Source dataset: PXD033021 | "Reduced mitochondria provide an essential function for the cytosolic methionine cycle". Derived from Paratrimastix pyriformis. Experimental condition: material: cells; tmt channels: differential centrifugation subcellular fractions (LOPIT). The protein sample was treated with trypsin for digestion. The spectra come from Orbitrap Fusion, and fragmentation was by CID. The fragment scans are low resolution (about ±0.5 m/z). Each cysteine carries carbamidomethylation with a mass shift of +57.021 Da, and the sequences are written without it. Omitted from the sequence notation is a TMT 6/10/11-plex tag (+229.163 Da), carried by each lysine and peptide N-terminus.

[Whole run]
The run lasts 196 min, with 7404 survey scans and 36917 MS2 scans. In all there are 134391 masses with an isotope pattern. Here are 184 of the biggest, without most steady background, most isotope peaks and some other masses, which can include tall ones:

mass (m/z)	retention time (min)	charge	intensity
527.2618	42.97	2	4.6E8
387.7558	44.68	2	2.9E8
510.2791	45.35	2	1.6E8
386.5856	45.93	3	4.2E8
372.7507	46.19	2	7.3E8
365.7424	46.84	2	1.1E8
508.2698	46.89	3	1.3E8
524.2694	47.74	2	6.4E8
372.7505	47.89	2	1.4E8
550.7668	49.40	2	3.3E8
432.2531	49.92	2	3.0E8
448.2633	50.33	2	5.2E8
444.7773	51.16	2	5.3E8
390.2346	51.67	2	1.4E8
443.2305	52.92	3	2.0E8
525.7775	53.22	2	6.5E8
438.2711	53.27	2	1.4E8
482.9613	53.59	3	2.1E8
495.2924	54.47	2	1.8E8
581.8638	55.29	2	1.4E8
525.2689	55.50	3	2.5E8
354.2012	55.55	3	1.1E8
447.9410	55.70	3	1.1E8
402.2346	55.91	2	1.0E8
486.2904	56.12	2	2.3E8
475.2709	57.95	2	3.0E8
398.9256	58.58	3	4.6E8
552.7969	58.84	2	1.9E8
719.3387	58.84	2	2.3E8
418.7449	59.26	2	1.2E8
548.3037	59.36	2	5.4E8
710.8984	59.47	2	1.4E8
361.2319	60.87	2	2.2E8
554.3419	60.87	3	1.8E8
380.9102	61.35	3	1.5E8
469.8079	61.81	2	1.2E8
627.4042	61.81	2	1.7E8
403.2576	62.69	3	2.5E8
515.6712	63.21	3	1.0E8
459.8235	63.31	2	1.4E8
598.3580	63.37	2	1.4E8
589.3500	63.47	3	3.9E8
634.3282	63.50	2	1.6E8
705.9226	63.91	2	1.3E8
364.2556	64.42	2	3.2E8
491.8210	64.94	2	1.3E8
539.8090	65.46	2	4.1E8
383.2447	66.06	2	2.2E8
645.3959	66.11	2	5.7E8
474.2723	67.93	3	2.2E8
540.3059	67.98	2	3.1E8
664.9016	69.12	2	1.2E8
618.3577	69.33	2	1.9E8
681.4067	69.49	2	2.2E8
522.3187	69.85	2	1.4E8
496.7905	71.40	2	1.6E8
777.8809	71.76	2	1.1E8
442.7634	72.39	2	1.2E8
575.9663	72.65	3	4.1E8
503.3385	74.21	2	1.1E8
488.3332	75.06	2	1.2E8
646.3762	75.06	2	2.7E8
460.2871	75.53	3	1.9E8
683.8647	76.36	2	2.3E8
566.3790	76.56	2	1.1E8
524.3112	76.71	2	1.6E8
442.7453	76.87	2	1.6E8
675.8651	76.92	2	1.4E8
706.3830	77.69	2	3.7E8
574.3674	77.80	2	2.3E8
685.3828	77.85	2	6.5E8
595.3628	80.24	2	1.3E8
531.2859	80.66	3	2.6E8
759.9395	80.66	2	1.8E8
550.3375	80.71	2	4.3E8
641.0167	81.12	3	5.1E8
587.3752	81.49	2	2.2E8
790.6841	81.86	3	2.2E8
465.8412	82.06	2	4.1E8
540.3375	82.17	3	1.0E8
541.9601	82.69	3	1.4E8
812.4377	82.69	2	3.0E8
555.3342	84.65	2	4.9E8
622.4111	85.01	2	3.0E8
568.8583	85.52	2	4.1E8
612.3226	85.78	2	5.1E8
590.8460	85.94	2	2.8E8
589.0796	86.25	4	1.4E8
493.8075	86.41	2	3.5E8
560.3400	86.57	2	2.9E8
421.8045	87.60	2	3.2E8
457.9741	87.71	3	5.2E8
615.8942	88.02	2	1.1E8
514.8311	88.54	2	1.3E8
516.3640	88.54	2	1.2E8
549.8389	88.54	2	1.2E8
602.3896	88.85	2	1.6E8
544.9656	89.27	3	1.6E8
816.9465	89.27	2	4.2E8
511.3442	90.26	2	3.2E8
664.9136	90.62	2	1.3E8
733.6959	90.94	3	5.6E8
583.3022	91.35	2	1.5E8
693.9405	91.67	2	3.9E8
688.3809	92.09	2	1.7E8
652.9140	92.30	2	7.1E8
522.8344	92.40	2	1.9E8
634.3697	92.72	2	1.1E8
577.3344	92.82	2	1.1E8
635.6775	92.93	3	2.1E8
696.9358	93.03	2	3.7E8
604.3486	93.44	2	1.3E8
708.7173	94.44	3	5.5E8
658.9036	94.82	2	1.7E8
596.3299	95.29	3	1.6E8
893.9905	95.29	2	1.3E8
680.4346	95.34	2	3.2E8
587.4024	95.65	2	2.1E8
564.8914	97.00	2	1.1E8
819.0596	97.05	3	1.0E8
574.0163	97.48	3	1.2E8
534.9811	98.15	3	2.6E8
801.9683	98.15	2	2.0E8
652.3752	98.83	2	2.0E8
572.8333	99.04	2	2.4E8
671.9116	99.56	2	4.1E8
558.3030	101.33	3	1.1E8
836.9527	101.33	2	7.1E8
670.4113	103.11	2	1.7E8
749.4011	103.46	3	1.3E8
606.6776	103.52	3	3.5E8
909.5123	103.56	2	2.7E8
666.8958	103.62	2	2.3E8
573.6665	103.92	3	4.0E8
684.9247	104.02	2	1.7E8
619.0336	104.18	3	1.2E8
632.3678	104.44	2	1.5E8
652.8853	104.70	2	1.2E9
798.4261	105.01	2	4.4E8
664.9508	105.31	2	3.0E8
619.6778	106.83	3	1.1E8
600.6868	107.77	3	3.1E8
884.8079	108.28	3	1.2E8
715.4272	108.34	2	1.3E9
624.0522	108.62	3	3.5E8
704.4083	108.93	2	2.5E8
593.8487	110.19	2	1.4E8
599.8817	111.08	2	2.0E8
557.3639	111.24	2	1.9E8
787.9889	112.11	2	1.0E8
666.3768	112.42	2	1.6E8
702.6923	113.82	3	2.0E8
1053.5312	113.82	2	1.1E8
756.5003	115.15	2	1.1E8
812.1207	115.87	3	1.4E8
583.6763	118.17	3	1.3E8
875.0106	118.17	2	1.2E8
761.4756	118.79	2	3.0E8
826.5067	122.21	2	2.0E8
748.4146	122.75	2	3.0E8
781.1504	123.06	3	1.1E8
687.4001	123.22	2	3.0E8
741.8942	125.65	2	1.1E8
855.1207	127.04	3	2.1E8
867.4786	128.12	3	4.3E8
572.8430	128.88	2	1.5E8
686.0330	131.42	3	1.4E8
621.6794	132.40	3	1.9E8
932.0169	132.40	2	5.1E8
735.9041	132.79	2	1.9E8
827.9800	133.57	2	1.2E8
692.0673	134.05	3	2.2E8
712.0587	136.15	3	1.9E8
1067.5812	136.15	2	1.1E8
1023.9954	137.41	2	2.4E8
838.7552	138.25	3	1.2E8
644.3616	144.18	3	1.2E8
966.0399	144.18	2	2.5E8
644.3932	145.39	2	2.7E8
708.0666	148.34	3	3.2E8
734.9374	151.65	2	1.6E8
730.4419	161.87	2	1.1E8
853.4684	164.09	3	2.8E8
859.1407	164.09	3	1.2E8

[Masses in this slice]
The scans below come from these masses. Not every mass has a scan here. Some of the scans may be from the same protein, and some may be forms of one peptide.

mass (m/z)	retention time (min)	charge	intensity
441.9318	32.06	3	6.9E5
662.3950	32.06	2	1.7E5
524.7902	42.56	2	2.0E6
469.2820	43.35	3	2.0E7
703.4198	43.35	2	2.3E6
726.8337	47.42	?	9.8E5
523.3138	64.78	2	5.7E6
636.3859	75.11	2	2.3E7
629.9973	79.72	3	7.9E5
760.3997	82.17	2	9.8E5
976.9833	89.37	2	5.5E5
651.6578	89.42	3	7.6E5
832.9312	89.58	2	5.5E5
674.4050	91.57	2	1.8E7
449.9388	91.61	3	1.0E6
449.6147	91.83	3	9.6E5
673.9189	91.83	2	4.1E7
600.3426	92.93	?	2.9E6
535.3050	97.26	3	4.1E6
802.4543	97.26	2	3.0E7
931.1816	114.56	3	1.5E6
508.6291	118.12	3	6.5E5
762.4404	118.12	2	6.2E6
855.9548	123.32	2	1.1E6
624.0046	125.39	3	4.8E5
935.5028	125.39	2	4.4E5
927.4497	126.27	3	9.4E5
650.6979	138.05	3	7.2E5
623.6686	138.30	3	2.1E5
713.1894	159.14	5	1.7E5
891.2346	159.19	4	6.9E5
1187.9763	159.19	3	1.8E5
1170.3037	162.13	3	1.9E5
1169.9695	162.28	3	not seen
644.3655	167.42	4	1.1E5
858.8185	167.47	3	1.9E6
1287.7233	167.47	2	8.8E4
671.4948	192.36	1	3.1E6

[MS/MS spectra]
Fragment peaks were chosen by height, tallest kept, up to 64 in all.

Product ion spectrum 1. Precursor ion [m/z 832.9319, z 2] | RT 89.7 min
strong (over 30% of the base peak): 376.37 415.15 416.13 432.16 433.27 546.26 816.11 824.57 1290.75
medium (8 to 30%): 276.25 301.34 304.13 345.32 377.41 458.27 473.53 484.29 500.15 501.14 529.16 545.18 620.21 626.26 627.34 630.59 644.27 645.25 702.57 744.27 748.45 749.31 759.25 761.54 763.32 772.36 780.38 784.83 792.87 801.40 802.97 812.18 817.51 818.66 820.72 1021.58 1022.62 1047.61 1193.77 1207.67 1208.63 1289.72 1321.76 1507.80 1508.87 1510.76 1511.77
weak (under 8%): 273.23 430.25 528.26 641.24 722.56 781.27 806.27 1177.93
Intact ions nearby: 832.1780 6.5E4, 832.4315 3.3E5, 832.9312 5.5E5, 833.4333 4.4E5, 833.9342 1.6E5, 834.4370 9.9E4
Peptide matches:
- DLWGSEEQDK | 95%
Protein: Flavodoxin-ferredoxin fusion protein (PAPYR_13542, A0ABQ8UFS8)
Assignments:
| m/z | ion |
|---|---|
| 345.32 | b1 |
| 376.37 | y1 |
| 458.27 | b2 |
| 748.45 | y4 |
| 1021.58 | y7 |
| 1207.67 | y8 |
| 1289.72 | b9 |

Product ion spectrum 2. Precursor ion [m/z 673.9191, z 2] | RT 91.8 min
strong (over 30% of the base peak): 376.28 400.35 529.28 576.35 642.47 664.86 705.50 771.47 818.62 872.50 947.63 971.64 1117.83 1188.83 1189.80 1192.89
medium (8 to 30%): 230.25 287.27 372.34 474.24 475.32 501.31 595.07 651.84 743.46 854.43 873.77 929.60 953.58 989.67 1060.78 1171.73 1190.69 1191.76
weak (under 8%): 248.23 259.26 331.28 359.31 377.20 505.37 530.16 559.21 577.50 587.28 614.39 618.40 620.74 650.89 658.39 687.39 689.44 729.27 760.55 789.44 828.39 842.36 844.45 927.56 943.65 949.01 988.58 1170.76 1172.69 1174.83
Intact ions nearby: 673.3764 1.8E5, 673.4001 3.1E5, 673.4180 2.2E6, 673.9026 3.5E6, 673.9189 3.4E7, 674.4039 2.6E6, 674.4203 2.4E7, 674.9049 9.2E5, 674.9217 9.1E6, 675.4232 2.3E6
Peptide matches:
- GIELETVK | 99%
Protein: 77 kDa echinoderm microtubule-associated protein (PAPYR_3191, A0ABQ8UN01)
Assignments:
| m/z | ion |
|---|---|
| 259.26 | a1 |
| 287.27 | b1 |
| 359.31 | y1-NH3 |
| 372.34 | a2 |
| 376.28 | y1 |
| 377.20 | y1 isotope |
| 400.35 | b2 |
| 474.24 | y6^2 |
| 475.32 | y2 |
| 501.31 | a3 |
| 529.28 | b3 |
| 530.16 | b3 isotope |
| 576.35 | y3 |
| 577.50 | y3 isotope |
| 614.39 | a4 |
| 642.47 | b4 |
| 664.86 | precursor-H2O^2 |
| 687.39 | y4-H2O |
| 705.50 | y4 |
| 743.46 | a5 |
| 771.47 | b5 |
| 818.62 | y5 |
| 872.50 | b6 |
| 929.60 | y6-H2O |
| 943.65 | a7 |
| 947.63 | y6 |
| 953.58 | b7-H2O |
| 971.64 | b7 |
| 1060.78 | y7 |

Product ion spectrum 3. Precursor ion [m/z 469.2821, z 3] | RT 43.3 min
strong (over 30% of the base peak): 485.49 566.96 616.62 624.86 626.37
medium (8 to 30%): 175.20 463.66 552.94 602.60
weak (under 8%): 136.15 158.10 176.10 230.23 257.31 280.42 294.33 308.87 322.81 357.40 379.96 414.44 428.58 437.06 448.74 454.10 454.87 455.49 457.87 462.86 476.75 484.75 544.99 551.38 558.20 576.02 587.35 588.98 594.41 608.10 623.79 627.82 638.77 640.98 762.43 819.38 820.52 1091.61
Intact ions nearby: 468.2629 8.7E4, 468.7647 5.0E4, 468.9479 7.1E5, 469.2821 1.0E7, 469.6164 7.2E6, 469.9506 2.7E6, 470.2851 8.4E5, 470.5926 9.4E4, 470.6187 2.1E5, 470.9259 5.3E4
Peptide matches:
- KGPNNYVR | 99%
Protein: Flavodoxin-ferredoxin fusion protein (PAPYR_13542, A0ABQ8UFS8)
Assignments:
| m/z | ion |
|---|---|
| 158.10 | y1-NH3 |
| 175.20 | y1 |
| 294.33 | b1^2 |
| 322.81 | b2^2 |
| 428.58 | b4^2 |
| 437.06 | y3 |
| 463.66 | precursor-H2O^3 |
| 485.49 | b5^2 |
| 566.96 | b6^2 |
| 616.62 | b7^2 |
| 626.37 | b2-H2O |
| 819.38 | y7 |
| 820.52 | y7 isotope |

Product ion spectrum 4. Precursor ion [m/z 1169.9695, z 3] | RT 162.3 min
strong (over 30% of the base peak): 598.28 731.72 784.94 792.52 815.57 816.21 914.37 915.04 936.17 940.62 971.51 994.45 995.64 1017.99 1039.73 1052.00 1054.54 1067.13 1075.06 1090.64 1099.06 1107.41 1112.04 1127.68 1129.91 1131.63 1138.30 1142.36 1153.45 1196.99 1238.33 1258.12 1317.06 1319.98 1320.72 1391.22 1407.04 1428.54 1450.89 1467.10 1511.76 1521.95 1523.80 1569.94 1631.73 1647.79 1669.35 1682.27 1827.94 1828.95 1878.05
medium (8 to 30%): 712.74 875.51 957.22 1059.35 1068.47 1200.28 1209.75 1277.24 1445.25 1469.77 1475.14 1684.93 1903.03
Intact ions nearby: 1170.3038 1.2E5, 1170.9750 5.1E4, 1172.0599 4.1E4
Peptide matches:
- IAVQSSEGDEPLLLPVPAAPYPSTFTPVQVR | 90%
Protein: DUF4139 domain-containing protein (PAPYR_3063, A0ABQ8UQN0)
Assignments:
| m/z | ion |
|---|---|
| 598.28 | y5 |
| 815.57 | b6 |
| 816.21 | y15^2 |
| 914.37 | y17^2 |
| 1059.35 | b19^2 |
| 1131.63 | y10 |
| 1196.99 | y22^2 |
| 1391.22 | y26^2 |
| 1878.05 | b16 |

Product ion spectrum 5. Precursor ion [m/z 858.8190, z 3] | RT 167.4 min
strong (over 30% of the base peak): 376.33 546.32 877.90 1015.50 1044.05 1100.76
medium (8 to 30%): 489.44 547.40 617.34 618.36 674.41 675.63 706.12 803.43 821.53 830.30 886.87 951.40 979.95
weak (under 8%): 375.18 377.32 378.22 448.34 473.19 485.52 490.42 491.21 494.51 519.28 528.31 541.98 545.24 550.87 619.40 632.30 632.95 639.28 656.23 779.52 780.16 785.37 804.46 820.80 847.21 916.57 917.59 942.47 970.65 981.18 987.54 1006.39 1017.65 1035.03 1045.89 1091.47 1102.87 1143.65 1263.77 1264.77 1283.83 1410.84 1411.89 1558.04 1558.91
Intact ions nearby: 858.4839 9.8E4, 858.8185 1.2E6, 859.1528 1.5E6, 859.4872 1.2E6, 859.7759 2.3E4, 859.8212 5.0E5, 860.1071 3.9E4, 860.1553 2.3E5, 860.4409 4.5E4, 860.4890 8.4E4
Peptide matches:
- FAAVGPNTIYFFTIEGAGIK | 99%
Protein: 77 kDa echinoderm microtubule-associated protein (PAPYR_3191, A0ABQ8UN01)
Assignments:
| m/z | ion |
|---|---|
| 376.33 | y1 |
| 448.34 | b2 |
| 489.44 | y2 |
| 490.42 | y2 isotope |
| 519.28 | b3 |
| 546.32 | y3 |
| 547.40 | y3 isotope |
| 617.34 | y4 |
| 618.36 | b4 |
| 619.40 | b4 isotope |
| 632.30 | b10^2 |
| 674.41 | y5 |
| 706.12 | b11^2 |
| 779.52 | b12^2 |
| 803.43 | y6 |
| 804.46 | y6 isotope |
| 830.30 | b13^2 |
| 877.90 | b14-H2O^2 |
| 886.87 | b14^2 |
| 916.57 | y7 |
| 917.59 | y7 isotope |
| 951.40 | b15^2 |
| 979.95 | b16^2 |
| 987.54 | b8 |
| 1015.50 | b17^2 |
| 1017.65 | y8 |
| 1100.76 | b9 |
| 1263.77 | b10 |
| 1264.77 | b10 isotope |
| 1410.84 | b11 |
| 1411.89 | b11 isotope |
| 1558.04 | b12 |
| 1558.91 | b12 isotope |

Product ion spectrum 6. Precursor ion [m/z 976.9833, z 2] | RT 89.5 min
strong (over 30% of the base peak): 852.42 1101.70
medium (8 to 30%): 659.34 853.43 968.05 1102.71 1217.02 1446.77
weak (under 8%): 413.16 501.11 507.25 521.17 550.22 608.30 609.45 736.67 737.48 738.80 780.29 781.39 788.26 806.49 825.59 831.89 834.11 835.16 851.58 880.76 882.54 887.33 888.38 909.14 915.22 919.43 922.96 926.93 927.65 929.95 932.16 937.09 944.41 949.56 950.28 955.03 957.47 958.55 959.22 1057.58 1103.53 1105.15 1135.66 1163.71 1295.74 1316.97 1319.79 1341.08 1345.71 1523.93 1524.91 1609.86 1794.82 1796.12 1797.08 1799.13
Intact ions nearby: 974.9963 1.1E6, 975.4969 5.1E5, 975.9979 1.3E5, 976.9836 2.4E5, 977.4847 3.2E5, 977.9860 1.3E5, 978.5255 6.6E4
Peptide matches:
- NYTEDPTLMSAAPGTR | 99%
Protein: 77 kDa echinoderm microtubule-associated protein (PAPYR_3191, A0ABQ8UN01)
Assignments:
| m/z | ion |
|---|---|
| 507.25 | b2 |
| 608.30 | b3 |
| 609.45 | b3 isotope |
| 659.34 | y7 |
| 737.48 | b4 |
| 852.42 | b5 |
| 853.43 | b5 isotope |
| 949.56 | b6 |
| 968.05 | precursor-H2O^2 |
| 1101.70 | y11 |
| 1102.71 | y11 isotope |
| 1135.66 | a8 |
| 1163.71 | b8 |
| 1217.02 | y12 |
| 1345.71 | y13 |
| 1446.77 | y14 |
| 1523.93 | b12 |
| 1524.91 | b12 isotope |
| 1609.86 | y15 |

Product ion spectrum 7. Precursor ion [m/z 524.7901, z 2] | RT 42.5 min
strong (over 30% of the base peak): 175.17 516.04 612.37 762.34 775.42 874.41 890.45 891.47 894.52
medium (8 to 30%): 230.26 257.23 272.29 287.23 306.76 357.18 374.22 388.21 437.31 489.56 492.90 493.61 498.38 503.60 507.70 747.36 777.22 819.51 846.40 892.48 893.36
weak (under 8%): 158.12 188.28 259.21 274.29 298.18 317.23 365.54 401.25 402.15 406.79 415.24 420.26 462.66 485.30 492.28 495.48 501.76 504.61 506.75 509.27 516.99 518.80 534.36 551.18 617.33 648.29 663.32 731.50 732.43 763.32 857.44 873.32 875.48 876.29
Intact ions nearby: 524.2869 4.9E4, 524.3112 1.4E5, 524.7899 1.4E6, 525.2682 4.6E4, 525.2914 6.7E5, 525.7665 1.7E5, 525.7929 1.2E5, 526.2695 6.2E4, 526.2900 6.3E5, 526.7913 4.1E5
Peptide matches:
- GPNNYVR | 85%
Protein: Flavodoxin-ferredoxin fusion protein (PAPYR_13542, A0ABQ8UFS8)
Assignments:
| m/z | ion |
|---|---|
| 158.12 | y1-NH3 |
| 175.17 | y1 |
| 257.23 | y2-NH3 |
| 259.21 | a1 |
| 274.29 | y2 |
| 287.23 | b1 |
| 420.26 | y3-NH3 |
| 437.31 | y3 |
| 498.38 | b3 |
| 516.04 | precursor-H2O^2 |
| 534.36 | y4-NH3 |
| 612.37 | b4 |
| 648.29 | y5-NH3 |
| 762.34 | y6 |
| 763.32 | y6 isotope |
| 775.42 | b5 |
| 857.44 | b6-NH3 |
| 874.41 | b6 |
| 875.48 | b6 isotope |

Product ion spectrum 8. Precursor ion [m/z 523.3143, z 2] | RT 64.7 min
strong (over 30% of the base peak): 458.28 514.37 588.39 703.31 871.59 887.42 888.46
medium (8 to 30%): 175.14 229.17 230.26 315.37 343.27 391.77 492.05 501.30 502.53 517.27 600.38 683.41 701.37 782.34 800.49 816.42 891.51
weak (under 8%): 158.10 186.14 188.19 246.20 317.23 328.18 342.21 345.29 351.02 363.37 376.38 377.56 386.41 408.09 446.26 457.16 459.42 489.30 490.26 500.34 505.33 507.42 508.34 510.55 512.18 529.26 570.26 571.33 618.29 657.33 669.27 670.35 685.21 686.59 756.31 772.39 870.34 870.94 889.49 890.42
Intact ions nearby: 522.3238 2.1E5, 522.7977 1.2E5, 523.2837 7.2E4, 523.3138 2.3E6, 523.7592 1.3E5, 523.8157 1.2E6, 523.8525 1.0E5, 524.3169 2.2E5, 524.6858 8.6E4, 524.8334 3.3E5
Peptide matches:
- LDAATVAR | 99%
Protein: Flavodoxin-ferredoxin fusion protein (PAPYR_13542, A0ABQ8UFS8)
Assignments:
| m/z | ion |
|---|---|
| 158.10 | y1-NH3 |
| 175.14 | y1 |
| 229.17 | y2-NH3 |
| 246.20 | y2 |
| 315.37 | a1 |
| 328.18 | y3-NH3 |
| 343.27 | b1 |
| 345.29 | y3 |
| 446.26 | y4 |
| 458.28 | b2 |
| 459.42 | b2 isotope |
| 500.34 | y5-NH3 |
| 501.30 | a3 |
| 514.37 | precursor-H2O^2 |
| 517.27 | y5 |
| 529.26 | b3 |
| 570.26 | y6-H2O |
| 588.39 | y6 |
| 600.38 | b4 |
| 683.41 | b5-H2O |
| 701.37 | b5 |
| 703.31 | y7 |
| 800.49 | b6 |
| 871.59 | b7 |

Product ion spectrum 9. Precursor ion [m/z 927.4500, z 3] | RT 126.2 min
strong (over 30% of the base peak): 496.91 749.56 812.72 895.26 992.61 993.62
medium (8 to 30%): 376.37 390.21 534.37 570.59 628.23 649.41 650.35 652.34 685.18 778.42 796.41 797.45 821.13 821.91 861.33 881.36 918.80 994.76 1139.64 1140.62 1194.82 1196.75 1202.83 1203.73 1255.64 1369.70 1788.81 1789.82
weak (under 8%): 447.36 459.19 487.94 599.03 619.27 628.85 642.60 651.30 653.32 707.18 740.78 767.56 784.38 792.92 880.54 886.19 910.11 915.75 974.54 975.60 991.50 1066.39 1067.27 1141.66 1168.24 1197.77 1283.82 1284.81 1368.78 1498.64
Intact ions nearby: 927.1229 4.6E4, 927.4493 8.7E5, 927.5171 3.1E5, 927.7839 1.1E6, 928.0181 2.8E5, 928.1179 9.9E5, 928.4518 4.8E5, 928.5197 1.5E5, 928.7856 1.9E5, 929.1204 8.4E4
Peptide matches:
- CPYGAM[Oxidation]SQDIESGFPVFDSAK | 99%
Protein: Flavodoxin-ferredoxin fusion protein (PAPYR_13542, A0ABQ8UFS8)
Assignments:
| m/z | ion |
|---|---|
| 376.37 | y1 |
| 390.21 | b1 |
| 447.36 | y2 |
| 496.91 | y7^2 |
| 534.37 | y3 |
| 570.59 | y8^2 |
| 599.03 | y9^2 |
| 642.60 | y10^2 |
| 649.41 | y4 |
| 685.18 | b10^2 |
| 749.56 | b11^2 |
| 778.42 | b5 |
| 792.92 | b12^2 |
| 796.41 | y5 |
| 797.45 | y5 isotope |
| 812.72 | b13-H2O^2 or y13-NH3^2 |
| 821.13 | y13^2 |
| 895.26 | b14^2 |
| 974.54 | y7-H2O |
| 975.60 | y7-NH3 |
| 992.61 | y7 |
| 993.62 | y7 isotope |
| 1139.64 | y8 |
| 1140.62 | b8 |
| 1141.66 | b8 isotope |
| 1196.75 | y9 |
| 1197.77 | y9 isotope |
| 1202.83 | b20^2 |
| 1255.64 | b9 |
| 1283.82 | y10 |
| 1284.81 | y10 isotope |
| 1368.78 | b10 |
| 1788.81 | b14 |
| 1789.82 | b14 isotope |

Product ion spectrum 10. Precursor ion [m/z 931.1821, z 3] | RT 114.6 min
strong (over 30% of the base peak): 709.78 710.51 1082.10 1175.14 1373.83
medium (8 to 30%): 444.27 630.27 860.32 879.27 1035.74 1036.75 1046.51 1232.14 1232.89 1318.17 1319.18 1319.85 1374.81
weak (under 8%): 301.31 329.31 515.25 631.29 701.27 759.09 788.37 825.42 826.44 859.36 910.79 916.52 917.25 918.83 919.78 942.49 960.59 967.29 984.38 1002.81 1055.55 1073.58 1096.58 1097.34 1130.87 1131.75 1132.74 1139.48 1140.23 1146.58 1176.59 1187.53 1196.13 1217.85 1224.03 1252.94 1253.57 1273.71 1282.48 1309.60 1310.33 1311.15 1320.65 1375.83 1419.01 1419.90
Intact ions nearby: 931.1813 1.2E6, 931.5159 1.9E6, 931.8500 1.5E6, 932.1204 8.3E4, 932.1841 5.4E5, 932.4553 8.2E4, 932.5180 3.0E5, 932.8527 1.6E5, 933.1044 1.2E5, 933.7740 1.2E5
Peptide matches:
- VDADASATLGGADGAVRPLPAGVVNIR | 99%
Protein: U3 small nucleolar RNA-associated protein 18 (PAPYR_4973, A0ABQ8UPA9)
Assignments:
| m/z | ion |
|---|---|
| 444.27 | b2 |
| 515.25 | b3 |
| 630.27 | b4 |
| 631.29 | b4 isotope |
| 701.27 | b5 |
| 709.78 | y14^2 |
| 788.37 | b6 |
| 825.42 | y8 |
| 826.44 | y8 isotope |
| 859.36 | b7 |
| 860.32 | y18^2 |
| 879.27 | b17^2 |
| 916.52 | y19^2 |
| 942.49 | b8-H2O |
| 960.59 | b8 |
| 967.29 | y20^2 |
| 1002.81 | y21^2 |
| 1035.74 | y10 |
| 1036.75 | y10 isotope |
| 1046.51 | y22^2 |
| 1055.55 | b9-H2O |
| 1073.58 | b9 |
| 1082.10 | y23^2 |
| 1096.58 | b22^2 |
| 1175.14 | y25^2 |
| 1187.53 | b11 |
| 1232.14 | y26^2 |
| 1252.94 | b25^2 |
| 1273.71 | y12-NH3 |
| 1373.83 | b13 |
| 1374.81 | b13 isotope |
| 1419.01 | y14 |
| 1419.90 | y14 isotope |

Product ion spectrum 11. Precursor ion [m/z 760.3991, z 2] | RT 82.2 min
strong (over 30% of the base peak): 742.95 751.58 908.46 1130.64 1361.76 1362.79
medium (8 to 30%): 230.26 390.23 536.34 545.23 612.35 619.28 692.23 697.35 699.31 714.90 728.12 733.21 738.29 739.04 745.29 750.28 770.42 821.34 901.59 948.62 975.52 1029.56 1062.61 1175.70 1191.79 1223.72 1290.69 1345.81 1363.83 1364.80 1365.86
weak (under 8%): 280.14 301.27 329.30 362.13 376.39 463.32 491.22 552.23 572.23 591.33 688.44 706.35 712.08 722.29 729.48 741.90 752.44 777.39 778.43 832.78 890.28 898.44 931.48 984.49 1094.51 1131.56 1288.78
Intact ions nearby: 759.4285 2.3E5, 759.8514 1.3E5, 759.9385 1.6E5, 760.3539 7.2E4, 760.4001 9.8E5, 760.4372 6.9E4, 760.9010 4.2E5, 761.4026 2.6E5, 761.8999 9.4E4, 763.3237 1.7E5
Peptide matches:
- CTQMASPGLLGR | 99%
Protein: DUF4139 domain-containing protein (PAPYR_3063, A0ABQ8UQN0)
Assignments:
| m/z | ion |
|---|---|
| 362.13 | a1 |
| 390.23 | b1 |
| 463.32 | a2 |
| 491.22 | b2 |
| 591.33 | a3 |
| 612.35 | y6 |
| 619.28 | b3 |
| 699.31 | y7 |
| 722.29 | a4 |
| 733.21 | b4-NH3 |
| 750.28 | b4 |
| 751.58 | precursor-H2O^2 |
| 770.42 | y8 |
| 821.34 | b5 |
| 890.28 | b6-H2O |
| 901.59 | y9 |
| 908.46 | b6 |
| 1029.56 | y10 |
| 1062.61 | b8 |
| 1130.64 | y11 |
| 1131.56 | y11 isotope |
| 1175.70 | b9 |
| 1288.78 | b10 |
| 1345.81 | b11 |

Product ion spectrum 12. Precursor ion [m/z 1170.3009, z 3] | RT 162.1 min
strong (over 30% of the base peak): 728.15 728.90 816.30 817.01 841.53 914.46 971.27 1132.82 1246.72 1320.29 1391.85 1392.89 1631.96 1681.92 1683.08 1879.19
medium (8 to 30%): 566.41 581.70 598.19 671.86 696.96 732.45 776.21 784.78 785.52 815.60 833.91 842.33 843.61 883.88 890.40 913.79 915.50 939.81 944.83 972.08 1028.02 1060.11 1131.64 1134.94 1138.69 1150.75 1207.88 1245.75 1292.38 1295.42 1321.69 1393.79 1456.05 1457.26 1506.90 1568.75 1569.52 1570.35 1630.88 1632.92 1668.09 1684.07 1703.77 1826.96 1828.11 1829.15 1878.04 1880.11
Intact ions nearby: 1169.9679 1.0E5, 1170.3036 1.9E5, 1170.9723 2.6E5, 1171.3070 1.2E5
Peptide matches:
- IAVQSSEGDEPLLLPVPAAPYPSTFTPVQ[Deamidated]VR | 30%
Protein: DUF4139 domain-containing protein (PAPYR_3063, A0ABQ8UQN0), if the peptide is right
Assignments:
| m/z | ion |
|---|---|
| 696.96 | y12^2 |
| 732.45 | y13^2 |
| 815.60 | b6 |
| 816.30 | y15^2 |
| 890.40 | b15^2 |
| 914.46 | y17^2 |
| 939.81 | b16^2 |
| 944.83 | b7 |
| 971.27 | y18^2 |
| 1028.02 | y19^2 |
| 1132.82 | y10 or y21^2 |
| 1245.75 | b10 |
| 1392.89 | y12 |
| 1393.79 | y12 isotope |
| 1456.05 | b26^2 or b12 |
| 1631.96 | y15 |
| 1632.92 | y15 isotope |
| 1668.09 | b30^2 |
| 1681.92 | b14 |
| 1683.08 | b14 isotope |
| 1878.04 | b16 |

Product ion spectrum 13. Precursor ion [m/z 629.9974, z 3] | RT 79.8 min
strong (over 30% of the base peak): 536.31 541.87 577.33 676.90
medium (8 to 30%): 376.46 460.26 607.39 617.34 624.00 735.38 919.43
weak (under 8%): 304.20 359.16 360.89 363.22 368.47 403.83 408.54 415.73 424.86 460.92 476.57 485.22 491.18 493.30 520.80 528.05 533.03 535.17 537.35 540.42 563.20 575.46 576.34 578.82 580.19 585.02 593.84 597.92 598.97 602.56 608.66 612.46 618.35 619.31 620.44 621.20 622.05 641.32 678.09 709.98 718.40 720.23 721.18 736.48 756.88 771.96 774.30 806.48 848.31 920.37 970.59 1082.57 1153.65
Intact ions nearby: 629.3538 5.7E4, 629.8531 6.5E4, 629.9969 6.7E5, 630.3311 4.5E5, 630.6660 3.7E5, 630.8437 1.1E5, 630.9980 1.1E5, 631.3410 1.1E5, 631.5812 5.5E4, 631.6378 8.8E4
Peptide matches:
- QGFNTAAYAQACK | 99%
Protein: COP9 signalosome complex subunit 1 (PAPYR_806, A0ABQ8UWF7)
Assignments:
| m/z | ion |
|---|---|
| 304.20 | y3^2 |
| 376.46 | y1 |
| 403.83 | y5^2 |
| 415.73 | b6-H2O^2 |
| 424.86 | b6^2 |
| 460.26 | b7^2 |
| 485.22 | y6^2 |
| 520.80 | y7^2 |
| 536.31 | y2 |
| 537.35 | y2 isotope |
| 541.87 | b8^2 |
| 577.33 | b9^2 |
| 607.39 | y3 |
| 624.00 | precursor-H2O^3 |
| 641.32 | b10^2 |
| 676.90 | b11^2 |
| 718.40 | y4-NH3 |
| 735.38 | y4 |
| 736.48 | y4 isotope |
| 806.48 | y5 |
| 919.43 | b7 |
| 920.37 | b7 isotope |
| 1082.57 | b8 |
| 1153.65 | b9 |

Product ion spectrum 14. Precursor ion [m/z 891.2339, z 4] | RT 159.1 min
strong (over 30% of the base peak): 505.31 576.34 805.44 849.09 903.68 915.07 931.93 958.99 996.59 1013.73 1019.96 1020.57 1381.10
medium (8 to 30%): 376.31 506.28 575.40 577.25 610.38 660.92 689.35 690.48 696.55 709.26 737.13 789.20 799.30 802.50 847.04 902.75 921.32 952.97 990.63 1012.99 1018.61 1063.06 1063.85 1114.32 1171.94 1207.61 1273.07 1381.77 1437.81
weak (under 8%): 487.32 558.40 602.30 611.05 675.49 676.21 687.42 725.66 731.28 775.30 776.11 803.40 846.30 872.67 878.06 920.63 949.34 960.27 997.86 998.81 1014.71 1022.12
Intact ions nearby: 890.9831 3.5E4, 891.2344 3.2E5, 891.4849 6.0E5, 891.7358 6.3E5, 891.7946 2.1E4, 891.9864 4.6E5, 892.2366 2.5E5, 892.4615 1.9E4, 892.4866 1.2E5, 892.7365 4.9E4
Peptide matches:
- KPVFAFATAGQDLGYTTDAMSEILAEK | 99%
Protein: Flavodoxin-ferredoxin fusion protein (PAPYR_13542, A0ABQ8UFS8)
Assignments:
| m/z | ion |
|---|---|
| 376.31 | y1 |
| 487.32 | y2-H2O |
| 505.31 | y2 |
| 506.28 | y2 isotope |
| 558.40 | y3-H2O |
| 576.34 | y3 |
| 577.25 | y3 isotope |
| 610.38 | b7^2 |
| 660.92 | b8^2 |
| 689.35 | y4 |
| 690.48 | y4 isotope |
| 696.55 | b9^2 |
| 789.20 | b11^2 |
| 802.50 | y5 |
| 931.93 | b14^2 |
| 1012.99 | b15^2 |
| 1018.61 | y7 |
| 1063.85 | b16^2 |
| 1114.32 | b17^2 |
| 1171.94 | b18^2 or y20^2 |
| 1207.61 | y21^2 or b19^2 |
| 1273.07 | b20^2 or y22-NH3^2 |
| 1381.10 | b22^2 |

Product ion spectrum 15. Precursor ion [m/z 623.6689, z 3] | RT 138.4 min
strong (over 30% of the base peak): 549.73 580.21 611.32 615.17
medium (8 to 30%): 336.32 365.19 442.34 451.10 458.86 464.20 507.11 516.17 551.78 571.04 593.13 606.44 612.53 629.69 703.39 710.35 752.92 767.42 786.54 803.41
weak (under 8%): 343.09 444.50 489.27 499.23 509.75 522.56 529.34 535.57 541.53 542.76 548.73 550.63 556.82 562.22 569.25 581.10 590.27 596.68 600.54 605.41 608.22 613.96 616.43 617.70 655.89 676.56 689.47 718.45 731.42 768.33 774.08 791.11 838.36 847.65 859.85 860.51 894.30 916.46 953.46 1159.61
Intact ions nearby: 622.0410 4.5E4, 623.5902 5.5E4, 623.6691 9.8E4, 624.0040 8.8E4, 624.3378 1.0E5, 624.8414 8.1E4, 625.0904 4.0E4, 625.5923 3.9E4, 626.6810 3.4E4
Peptide matches:
- LVSCGGLDAGVFVW[Trp->Kynurenin]R | 90%
Protein: 77 kDa echinoderm microtubule-associated protein (PAPYR_3191, A0ABQ8UN01)
Assignments:
| m/z | ion |
|---|---|
| 365.19 | y2 |
| 442.34 | b2 |
| 458.86 | b7^2 |
| 464.20 | y3 |
| 516.17 | b8^2 |
| 529.34 | b3 |
| 551.78 | b9^2 |
| 562.22 | y10^2 |
| 580.21 | b10^2 |
| 611.32 | y4 |
| 629.69 | b11^2 |
| 689.47 | b4 |
| 703.39 | b12^2 |
| 710.35 | y5 |
| 752.92 | b13^2 |
| 767.42 | y6 |
| 768.33 | y6 isotope |
| 803.41 | b6 |
| 838.36 | y7 |
| 916.46 | b7 |
| 953.46 | y8 |
| 1159.61 | b10 |

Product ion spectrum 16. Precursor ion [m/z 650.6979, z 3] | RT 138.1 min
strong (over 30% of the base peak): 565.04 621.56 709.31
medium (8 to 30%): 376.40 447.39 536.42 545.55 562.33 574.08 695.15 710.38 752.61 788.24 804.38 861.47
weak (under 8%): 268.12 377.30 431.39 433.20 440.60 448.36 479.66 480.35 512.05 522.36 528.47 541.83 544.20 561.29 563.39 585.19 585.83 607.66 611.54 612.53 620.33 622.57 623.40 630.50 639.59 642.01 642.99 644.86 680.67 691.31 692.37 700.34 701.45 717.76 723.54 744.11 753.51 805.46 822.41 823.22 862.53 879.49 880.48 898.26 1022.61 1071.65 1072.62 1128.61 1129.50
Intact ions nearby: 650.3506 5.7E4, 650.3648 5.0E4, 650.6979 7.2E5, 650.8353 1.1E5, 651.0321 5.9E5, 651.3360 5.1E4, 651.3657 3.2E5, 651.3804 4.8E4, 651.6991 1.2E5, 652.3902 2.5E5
Peptide matches:
- M[Oxidation]AGDALGPLGIFDAK | 99%
Protein: COP9 signalosome complex subunit 1 (PAPYR_806, A0ABQ8UWF7)
Assignments:
| m/z | ion |
|---|---|
| 376.40 | y1 |
| 447.39 | y2 |
| 536.42 | b9^2 or y8-H2O^2 |
| 545.55 | y8^2 |
| 562.33 | y3 |
| 563.39 | y3 isotope |
| 565.04 | b10^2 |
| 574.08 | y9^2 |
| 620.33 | b4 |
| 621.56 | b11^2 |
| 630.50 | y10^2 |
| 695.15 | b12^2 |
| 709.31 | y4 |
| 710.38 | y4 isotope |
| 752.61 | b13^2 |
| 788.24 | b14^2 |
| 804.38 | b6 |
| 822.41 | y5 |
| 823.22 | y5 isotope |
| 861.47 | b7 |
| 879.49 | y6 |
| 880.48 | y6 isotope |
| 1128.61 | b10 |

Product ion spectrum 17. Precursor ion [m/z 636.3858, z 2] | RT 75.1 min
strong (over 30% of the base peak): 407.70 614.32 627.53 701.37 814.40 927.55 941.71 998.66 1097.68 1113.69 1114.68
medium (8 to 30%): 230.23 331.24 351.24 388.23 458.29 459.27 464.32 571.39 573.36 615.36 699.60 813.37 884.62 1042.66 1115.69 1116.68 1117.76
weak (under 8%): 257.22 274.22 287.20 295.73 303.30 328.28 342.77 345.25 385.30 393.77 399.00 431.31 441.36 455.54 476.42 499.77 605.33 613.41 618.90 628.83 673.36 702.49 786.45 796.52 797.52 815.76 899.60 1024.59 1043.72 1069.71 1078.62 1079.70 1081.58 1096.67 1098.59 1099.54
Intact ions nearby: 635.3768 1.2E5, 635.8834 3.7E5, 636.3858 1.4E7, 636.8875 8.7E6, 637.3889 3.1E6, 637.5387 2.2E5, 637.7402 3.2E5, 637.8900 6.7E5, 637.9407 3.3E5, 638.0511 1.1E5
Peptide matches:
- TGANQILAVR | 99%
Protein: 77 kDa echinoderm microtubule-associated protein (PAPYR_3191, A0ABQ8UN01)
Assignments:
| m/z | ion |
|---|---|
| 257.22 | y2-NH3 |
| 274.22 | y2 |
| 303.30 | a1 |
| 328.28 | y3-NH3 |
| 331.24 | b1 |
| 345.25 | y3 |
| 388.23 | b2 |
| 407.70 | y7^2 |
| 431.31 | a3 |
| 458.29 | y4 |
| 459.27 | b3 |
| 571.39 | y5 |
| 573.36 | b4 |
| 627.53 | precursor-H2O^2 |
| 673.36 | a5 |
| 699.60 | y6 |
| 701.37 | b5 |
| 702.49 | b5 isotope |
| 786.45 | a6 |
| 813.37 | y7 |
| 814.40 | b6 |
| 884.62 | y8 |
| 899.60 | a7 |
| 927.55 | b7 |
| 941.71 | y9 |
| 998.66 | b8 |
| 1069.71 | a9 |
| 1097.68 | b9 |
| 1098.59 | b9 isotope |

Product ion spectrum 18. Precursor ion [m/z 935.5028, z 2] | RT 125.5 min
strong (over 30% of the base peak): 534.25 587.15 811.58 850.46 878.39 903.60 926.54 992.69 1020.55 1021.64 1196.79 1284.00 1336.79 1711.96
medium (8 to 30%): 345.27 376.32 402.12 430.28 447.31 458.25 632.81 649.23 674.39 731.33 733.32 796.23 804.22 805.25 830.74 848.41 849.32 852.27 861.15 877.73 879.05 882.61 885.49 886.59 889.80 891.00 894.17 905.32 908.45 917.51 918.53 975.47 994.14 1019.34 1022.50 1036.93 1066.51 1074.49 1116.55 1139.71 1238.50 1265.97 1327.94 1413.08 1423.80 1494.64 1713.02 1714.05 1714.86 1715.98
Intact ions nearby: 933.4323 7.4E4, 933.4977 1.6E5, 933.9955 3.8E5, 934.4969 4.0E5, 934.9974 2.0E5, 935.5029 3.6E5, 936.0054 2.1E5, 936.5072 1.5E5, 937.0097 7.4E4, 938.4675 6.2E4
Compared with scan 9, the neutral mass is about 910.34 Da lighter. Recurring here: scan 9's y2, y3, y4, y5, y7, y8, y9 and y10. Shifted by that mass: that scan's b9 to 345.27 (b1 here), b10 to 458.25 (b2 here), b14 to 878.39 (b6 here).
Peptide matches:
- DIESGFPVFDSAK | 99%
Protein: Flavodoxin-ferredoxin fusion protein (PAPYR_13542, A0ABQ8UFS8)
Assignments:
| m/z | ion |
|---|---|
| 345.27 | b1 |
| 376.32 | y1 |
| 430.28 | a2 or y2-NH3 |
| 447.31 | y2 |
| 458.25 | b2 |
| 534.25 | y3 |
| 587.15 | b3 |
| 649.23 | y4 |
| 674.39 | b4 |
| 731.33 | b5 |
| 796.23 | y5 |
| 878.39 | b6 |
| 926.54 | precursor-H2O^2 |
| 975.47 | b7 |
| 992.69 | y7 |
| 1074.49 | b8 |
| 1139.71 | y8 |
| 1196.79 | y9 |
| 1284.00 | y10 |
| 1336.79 | b10 |
| 1423.80 | b11 |
| 1494.64 | b12 |

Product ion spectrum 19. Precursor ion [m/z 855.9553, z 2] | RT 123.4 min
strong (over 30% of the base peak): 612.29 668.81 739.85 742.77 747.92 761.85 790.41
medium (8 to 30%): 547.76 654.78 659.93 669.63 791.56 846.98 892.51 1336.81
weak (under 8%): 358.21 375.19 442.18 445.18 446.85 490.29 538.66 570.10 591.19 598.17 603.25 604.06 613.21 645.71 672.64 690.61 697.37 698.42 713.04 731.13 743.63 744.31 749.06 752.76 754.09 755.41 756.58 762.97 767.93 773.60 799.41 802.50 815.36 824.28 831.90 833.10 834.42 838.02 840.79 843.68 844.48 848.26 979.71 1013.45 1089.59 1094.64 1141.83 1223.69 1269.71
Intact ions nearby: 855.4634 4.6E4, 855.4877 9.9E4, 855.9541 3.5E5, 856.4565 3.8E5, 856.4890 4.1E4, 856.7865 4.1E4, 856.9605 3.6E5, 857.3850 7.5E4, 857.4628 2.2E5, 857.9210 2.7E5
Peptide matches:
- LVQQGHSDELWGL | 99%
Protein: 77 kDa echinoderm microtubule-associated protein (PAPYR_3191, A0ABQ8UN01)
Assignments:
| m/z | ion |
|---|---|
| 375.19 | y3 |
| 547.76 | b8^2 |
| 612.29 | b9^2 |
| 659.93 | b10-H2O^2 |
| 668.81 | b10^2 |
| 698.42 | b4 |
| 755.41 | b5 |
| 761.85 | b11^2 |
| 790.41 | b12^2 |
| 846.98 | precursor-H2O^2 |
| 892.51 | b6 |
| 979.71 | b7 |
| 1013.45 | y9 |
| 1094.64 | b8 |
| 1223.69 | b9 |
| 1269.71 | y11 |
| 1336.81 | b10 |

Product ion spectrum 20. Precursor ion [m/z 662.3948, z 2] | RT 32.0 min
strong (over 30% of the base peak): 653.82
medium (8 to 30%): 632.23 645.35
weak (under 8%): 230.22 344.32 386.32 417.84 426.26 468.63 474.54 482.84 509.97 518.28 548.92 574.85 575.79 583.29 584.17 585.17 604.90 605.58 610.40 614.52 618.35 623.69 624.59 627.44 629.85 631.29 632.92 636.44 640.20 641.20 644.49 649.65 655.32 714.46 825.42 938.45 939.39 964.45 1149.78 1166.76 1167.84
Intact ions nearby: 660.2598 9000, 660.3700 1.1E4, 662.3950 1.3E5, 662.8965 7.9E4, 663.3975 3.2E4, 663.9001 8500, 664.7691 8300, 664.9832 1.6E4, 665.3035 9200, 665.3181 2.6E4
Peptide matches:
- RLTNHIANR | 99%
Protein: 77 kDa echinoderm microtubule-associated protein (PAPYR_3191, A0ABQ8UN01)
Assignments:
| m/z | ion |
|---|---|
| 386.32 | b1 |
| 583.29 | b3-NH3 |
| 610.40 | y5 |
| 653.82 | precursor-H2O^2 |
| 938.45 | y8 |
| 939.39 | y8 isotope |
| 1149.78 | b8 |

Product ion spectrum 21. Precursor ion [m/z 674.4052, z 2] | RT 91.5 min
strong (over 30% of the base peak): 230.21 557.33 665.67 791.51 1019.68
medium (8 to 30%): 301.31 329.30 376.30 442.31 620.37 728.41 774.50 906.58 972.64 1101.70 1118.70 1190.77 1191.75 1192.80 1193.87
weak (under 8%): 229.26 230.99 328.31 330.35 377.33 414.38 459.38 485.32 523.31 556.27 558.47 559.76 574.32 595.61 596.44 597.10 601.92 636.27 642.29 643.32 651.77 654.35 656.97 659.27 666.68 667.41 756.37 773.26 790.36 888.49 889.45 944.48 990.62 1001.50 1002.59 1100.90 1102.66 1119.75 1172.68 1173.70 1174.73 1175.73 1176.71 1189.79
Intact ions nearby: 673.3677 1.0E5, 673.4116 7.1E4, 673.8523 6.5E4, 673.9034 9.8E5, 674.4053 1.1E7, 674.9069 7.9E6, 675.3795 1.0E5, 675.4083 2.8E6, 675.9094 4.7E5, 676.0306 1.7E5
Peptide matches:
- VIDNGPFK | 99%
Protein: COP9 signalosome complex subunit 1 (PAPYR_806, A0ABQ8UWF7)
Assignments:
| m/z | ion |
|---|---|
| 301.31 | a1 |
| 329.30 | b1 |
| 376.30 | y1 |
| 377.33 | y1 isotope |
| 414.38 | a2 |
| 442.31 | b2 |
| 523.31 | y2 |
| 557.33 | b3 |
| 558.47 | b3 isotope |
| 620.37 | y3 |
| 643.32 | a4 |
| 654.35 | b4-NH3 |
| 665.67 | precursor-H2O^2 |
| 728.41 | b5 |
| 774.50 | y5-NH3 |
| 791.51 | y5 |
| 889.45 | y6-NH3 |
| 906.58 | y6 |
| 944.48 | a7 |
| 972.64 | b7 |
| 1019.68 | y7 |

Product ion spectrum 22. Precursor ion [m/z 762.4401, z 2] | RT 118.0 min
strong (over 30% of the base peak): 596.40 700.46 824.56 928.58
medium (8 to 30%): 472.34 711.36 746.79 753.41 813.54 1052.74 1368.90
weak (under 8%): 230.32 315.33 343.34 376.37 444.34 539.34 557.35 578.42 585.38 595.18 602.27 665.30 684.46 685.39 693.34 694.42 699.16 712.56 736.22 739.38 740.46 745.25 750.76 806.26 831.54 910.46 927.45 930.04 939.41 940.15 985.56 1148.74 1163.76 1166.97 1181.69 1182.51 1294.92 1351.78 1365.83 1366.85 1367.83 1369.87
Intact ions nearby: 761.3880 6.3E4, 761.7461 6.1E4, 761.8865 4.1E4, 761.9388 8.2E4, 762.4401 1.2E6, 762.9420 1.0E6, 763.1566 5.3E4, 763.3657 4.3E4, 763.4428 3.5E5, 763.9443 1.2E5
Peptide matches:
- LEIDLN[Deamidated]GYK | 99%
Protein: COP9 signalosome complex subunit 1 (PAPYR_806, A0ABQ8UWF7)
Assignments:
| m/z | ion |
|---|---|
| 315.33 | a1 |
| 343.34 | b1 |
| 376.37 | y1 |
| 444.34 | a2 |
| 472.34 | b2 |
| 539.34 | y2 |
| 585.38 | b3 |
| 596.40 | y3 |
| 700.46 | b4 |
| 711.36 | y4 |
| 753.41 | precursor-H2O^2 |
| 813.54 | b5 |
| 824.56 | y5 |
| 928.58 | b6 |
| 939.41 | y6 |
| 985.56 | b7 |
| 1052.74 | y7 |
| 1148.74 | b8 |
| 1181.69 | y8 |
| 1182.51 | y8 isotope |

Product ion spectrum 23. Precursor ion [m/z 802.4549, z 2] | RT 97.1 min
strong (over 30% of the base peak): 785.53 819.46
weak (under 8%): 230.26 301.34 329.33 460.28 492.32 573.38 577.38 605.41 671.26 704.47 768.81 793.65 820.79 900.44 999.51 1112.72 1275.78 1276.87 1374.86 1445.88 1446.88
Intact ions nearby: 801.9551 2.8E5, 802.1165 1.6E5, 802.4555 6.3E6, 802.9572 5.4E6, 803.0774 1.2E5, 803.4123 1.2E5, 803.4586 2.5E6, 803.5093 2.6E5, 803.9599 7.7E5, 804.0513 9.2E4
Peptide matches:
- VYIVDPQSGQIR | 90%
Protein: 77 kDa echinoderm microtubule-associated protein (PAPYR_3191, A0ABQ8UN01)
Assignments:
| m/z | ion |
|---|---|
| 301.34 | a1 |
| 329.33 | b1 |
| 492.32 | b2 |
| 577.38 | a3 |
| 605.41 | b3 |
| 704.47 | b4 |
| 785.53 | y7 |
| 793.65 | precursor-H2O^2 |
| 819.46 | b5 |
| 900.44 | y8 |
| 999.51 | y9 |
| 1112.72 | y10 |
| 1275.78 | y11 |
| 1276.87 | y11 isotope |

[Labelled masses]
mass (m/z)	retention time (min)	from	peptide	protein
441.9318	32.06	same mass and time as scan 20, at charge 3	RLTNHIANR	77 kDa echinoderm microtubule-associated protein (A0ABQ8UN01)
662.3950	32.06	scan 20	RLTNHIANR	77 kDa echinoderm microtubule-associated protein (A0ABQ8UN01)
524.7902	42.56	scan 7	GPNNYVR	Flavodoxin-ferredoxin fusion protein (A0ABQ8UFS8)
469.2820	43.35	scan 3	KGPNNYVR	Flavodoxin-ferredoxin fusion protein (A0ABQ8UFS8)
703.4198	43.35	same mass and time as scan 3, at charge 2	KGPNNYVR	Flavodoxin-ferredoxin fusion protein (A0ABQ8UFS8)
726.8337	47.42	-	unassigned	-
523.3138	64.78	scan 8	LDAATVAR	Flavodoxin-ferredoxin fusion protein (A0ABQ8UFS8)
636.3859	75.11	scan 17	TGANQILAVR	77 kDa echinoderm microtubule-associated protein (A0ABQ8UN01)
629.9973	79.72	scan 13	QGFNTAAYAQACK	COP9 signalosome complex subunit 1 (A0ABQ8UWF7)
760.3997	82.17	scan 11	CTQMASPGLLGR	DUF4139 domain-containing protein (A0ABQ8UQN0)
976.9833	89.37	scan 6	NYTEDPTLMSAAPGTR	77 kDa echinoderm microtubule-associated protein (A0ABQ8UN01)
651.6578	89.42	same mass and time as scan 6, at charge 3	NYTEDPTLMSAAPGTR	77 kDa echinoderm microtubule-associated protein (A0ABQ8UN01)
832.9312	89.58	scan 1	DLWGSEEQDK	Flavodoxin-ferredoxin fusion protein (A0ABQ8UFS8)
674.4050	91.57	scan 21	VIDNGPFK	COP9 signalosome complex subunit 1 (A0ABQ8UWF7)
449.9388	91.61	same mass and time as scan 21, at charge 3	VIDNGPFK	COP9 signalosome complex subunit 1 (A0ABQ8UWF7)
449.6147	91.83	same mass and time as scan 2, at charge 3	GIELETVK	77 kDa echinoderm microtubule-associated protein (A0ABQ8UN01)
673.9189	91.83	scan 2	GIELETVK	77 kDa echinoderm microtubule-associated protein (A0ABQ8UN01)
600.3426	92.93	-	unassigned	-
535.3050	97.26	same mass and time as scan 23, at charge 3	VYIVDPQSGQIR	77 kDa echinoderm microtubule-associated protein (A0ABQ8UN01)
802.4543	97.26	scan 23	VYIVDPQSGQIR	77 kDa echinoderm microtubule-associated protein (A0ABQ8UN01)
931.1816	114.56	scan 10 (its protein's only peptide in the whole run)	VDADASATLGGADGAVRPLPAGVVNIR	U3 small nucleolar RNA-associated protein 18 (A0ABQ8UPA9) (rests on one peptide)
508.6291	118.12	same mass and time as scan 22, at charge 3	LEIDLN[Deamidated]GYK	COP9 signalosome complex subunit 1 (A0ABQ8UWF7)
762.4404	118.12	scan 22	LEIDLN[Deamidated]GYK	COP9 signalosome complex subunit 1 (A0ABQ8UWF7)
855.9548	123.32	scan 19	LVQQGHSDELWGL	77 kDa echinoderm microtubule-associated protein (A0ABQ8UN01)
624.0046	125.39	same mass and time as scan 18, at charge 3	DIESGFPVFDSAK	Flavodoxin-ferredoxin fusion protein (A0ABQ8UFS8)
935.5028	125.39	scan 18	DIESGFPVFDSAK	Flavodoxin-ferredoxin fusion protein (A0ABQ8UFS8)
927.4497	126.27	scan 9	CPYGAM[Oxidation]SQDIESGFPVFDSAK	Flavodoxin-ferredoxin fusion protein (A0ABQ8UFS8)
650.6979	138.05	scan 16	M[Oxidation]AGDALGPLGIFDAK	COP9 signalosome complex subunit 1 (A0ABQ8UWF7)
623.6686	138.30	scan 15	LVSCGGLDAGVFVW[Trp->Kynurenin]R	77 kDa echinoderm microtubule-associated protein (A0ABQ8UN01)
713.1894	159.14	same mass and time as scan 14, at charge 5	KPVFAFATAGQDLGYTTDAMSEILAEK	Flavodoxin-ferredoxin fusion protein (A0ABQ8UFS8)
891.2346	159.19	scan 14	KPVFAFATAGQDLGYTTDAMSEILAEK	Flavodoxin-ferredoxin fusion protein (A0ABQ8UFS8)
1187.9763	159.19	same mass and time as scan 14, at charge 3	KPVFAFATAGQDLGYTTDAMSEILAEK	Flavodoxin-ferredoxin fusion protein (A0ABQ8UFS8)
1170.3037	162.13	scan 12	IAVQSSEGDEPLLLPVPAAPYPSTFTPVQ[Deamidated]VR (only a guess)	DUF4139 domain-containing protein (A0ABQ8UQN0), if the peptide is right
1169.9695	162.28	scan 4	IAVQSSEGDEPLLLPVPAAPYPSTFTPVQVR	DUF4139 domain-containing protein (A0ABQ8UQN0)
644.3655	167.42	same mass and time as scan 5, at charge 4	FAAVGPNTIYFFTIEGAGIK	77 kDa echinoderm microtubule-associated protein (A0ABQ8UN01)
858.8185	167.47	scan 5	FAAVGPNTIYFFTIEGAGIK	77 kDa echinoderm microtubule-associated protein (A0ABQ8UN01)
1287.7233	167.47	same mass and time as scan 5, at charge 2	FAAVGPNTIYFFTIEGAGIK	77 kDa echinoderm microtubule-associated protein (A0ABQ8UN01)
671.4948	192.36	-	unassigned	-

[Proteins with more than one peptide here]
- Scans 1, 3, 7, 8, 9, 14 and 18: 7 peptides of Flavodoxin-ferredoxin fusion protein (PAPYR_13542, A0ABQ8UFS8). These scans cover residues 81-115, 142-151, 212-232 and 271-278 of its 322 residues.
- Scans 2, 5, 6, 15, 17, 19, 20 and 23: 8 peptides of 77 kDa echinoderm microtubule-associated protein (PAPYR_3191, A0ABQ8UN01). These scans cover residues 20-44, 219-228, 237-256, 296-303, 390-402, 462-473 and 649-663 of its 665 residues.
- Scans 4 and 11: 2 peptides of DUF4139 domain-containing protein (PAPYR_3063, A0ABQ8UQN0). These scans cover residues 96-126 and 538-549 of its 623 residues. Scan 12 may belong here too.
- Scans 13, 16, 21 and 22: 4 peptides of COP9 signalosome complex subunit 1 (PAPYR_806, A0ABQ8UWF7). These scans cover residues 88-115, 131-139 and 294-301 of its 373 residues.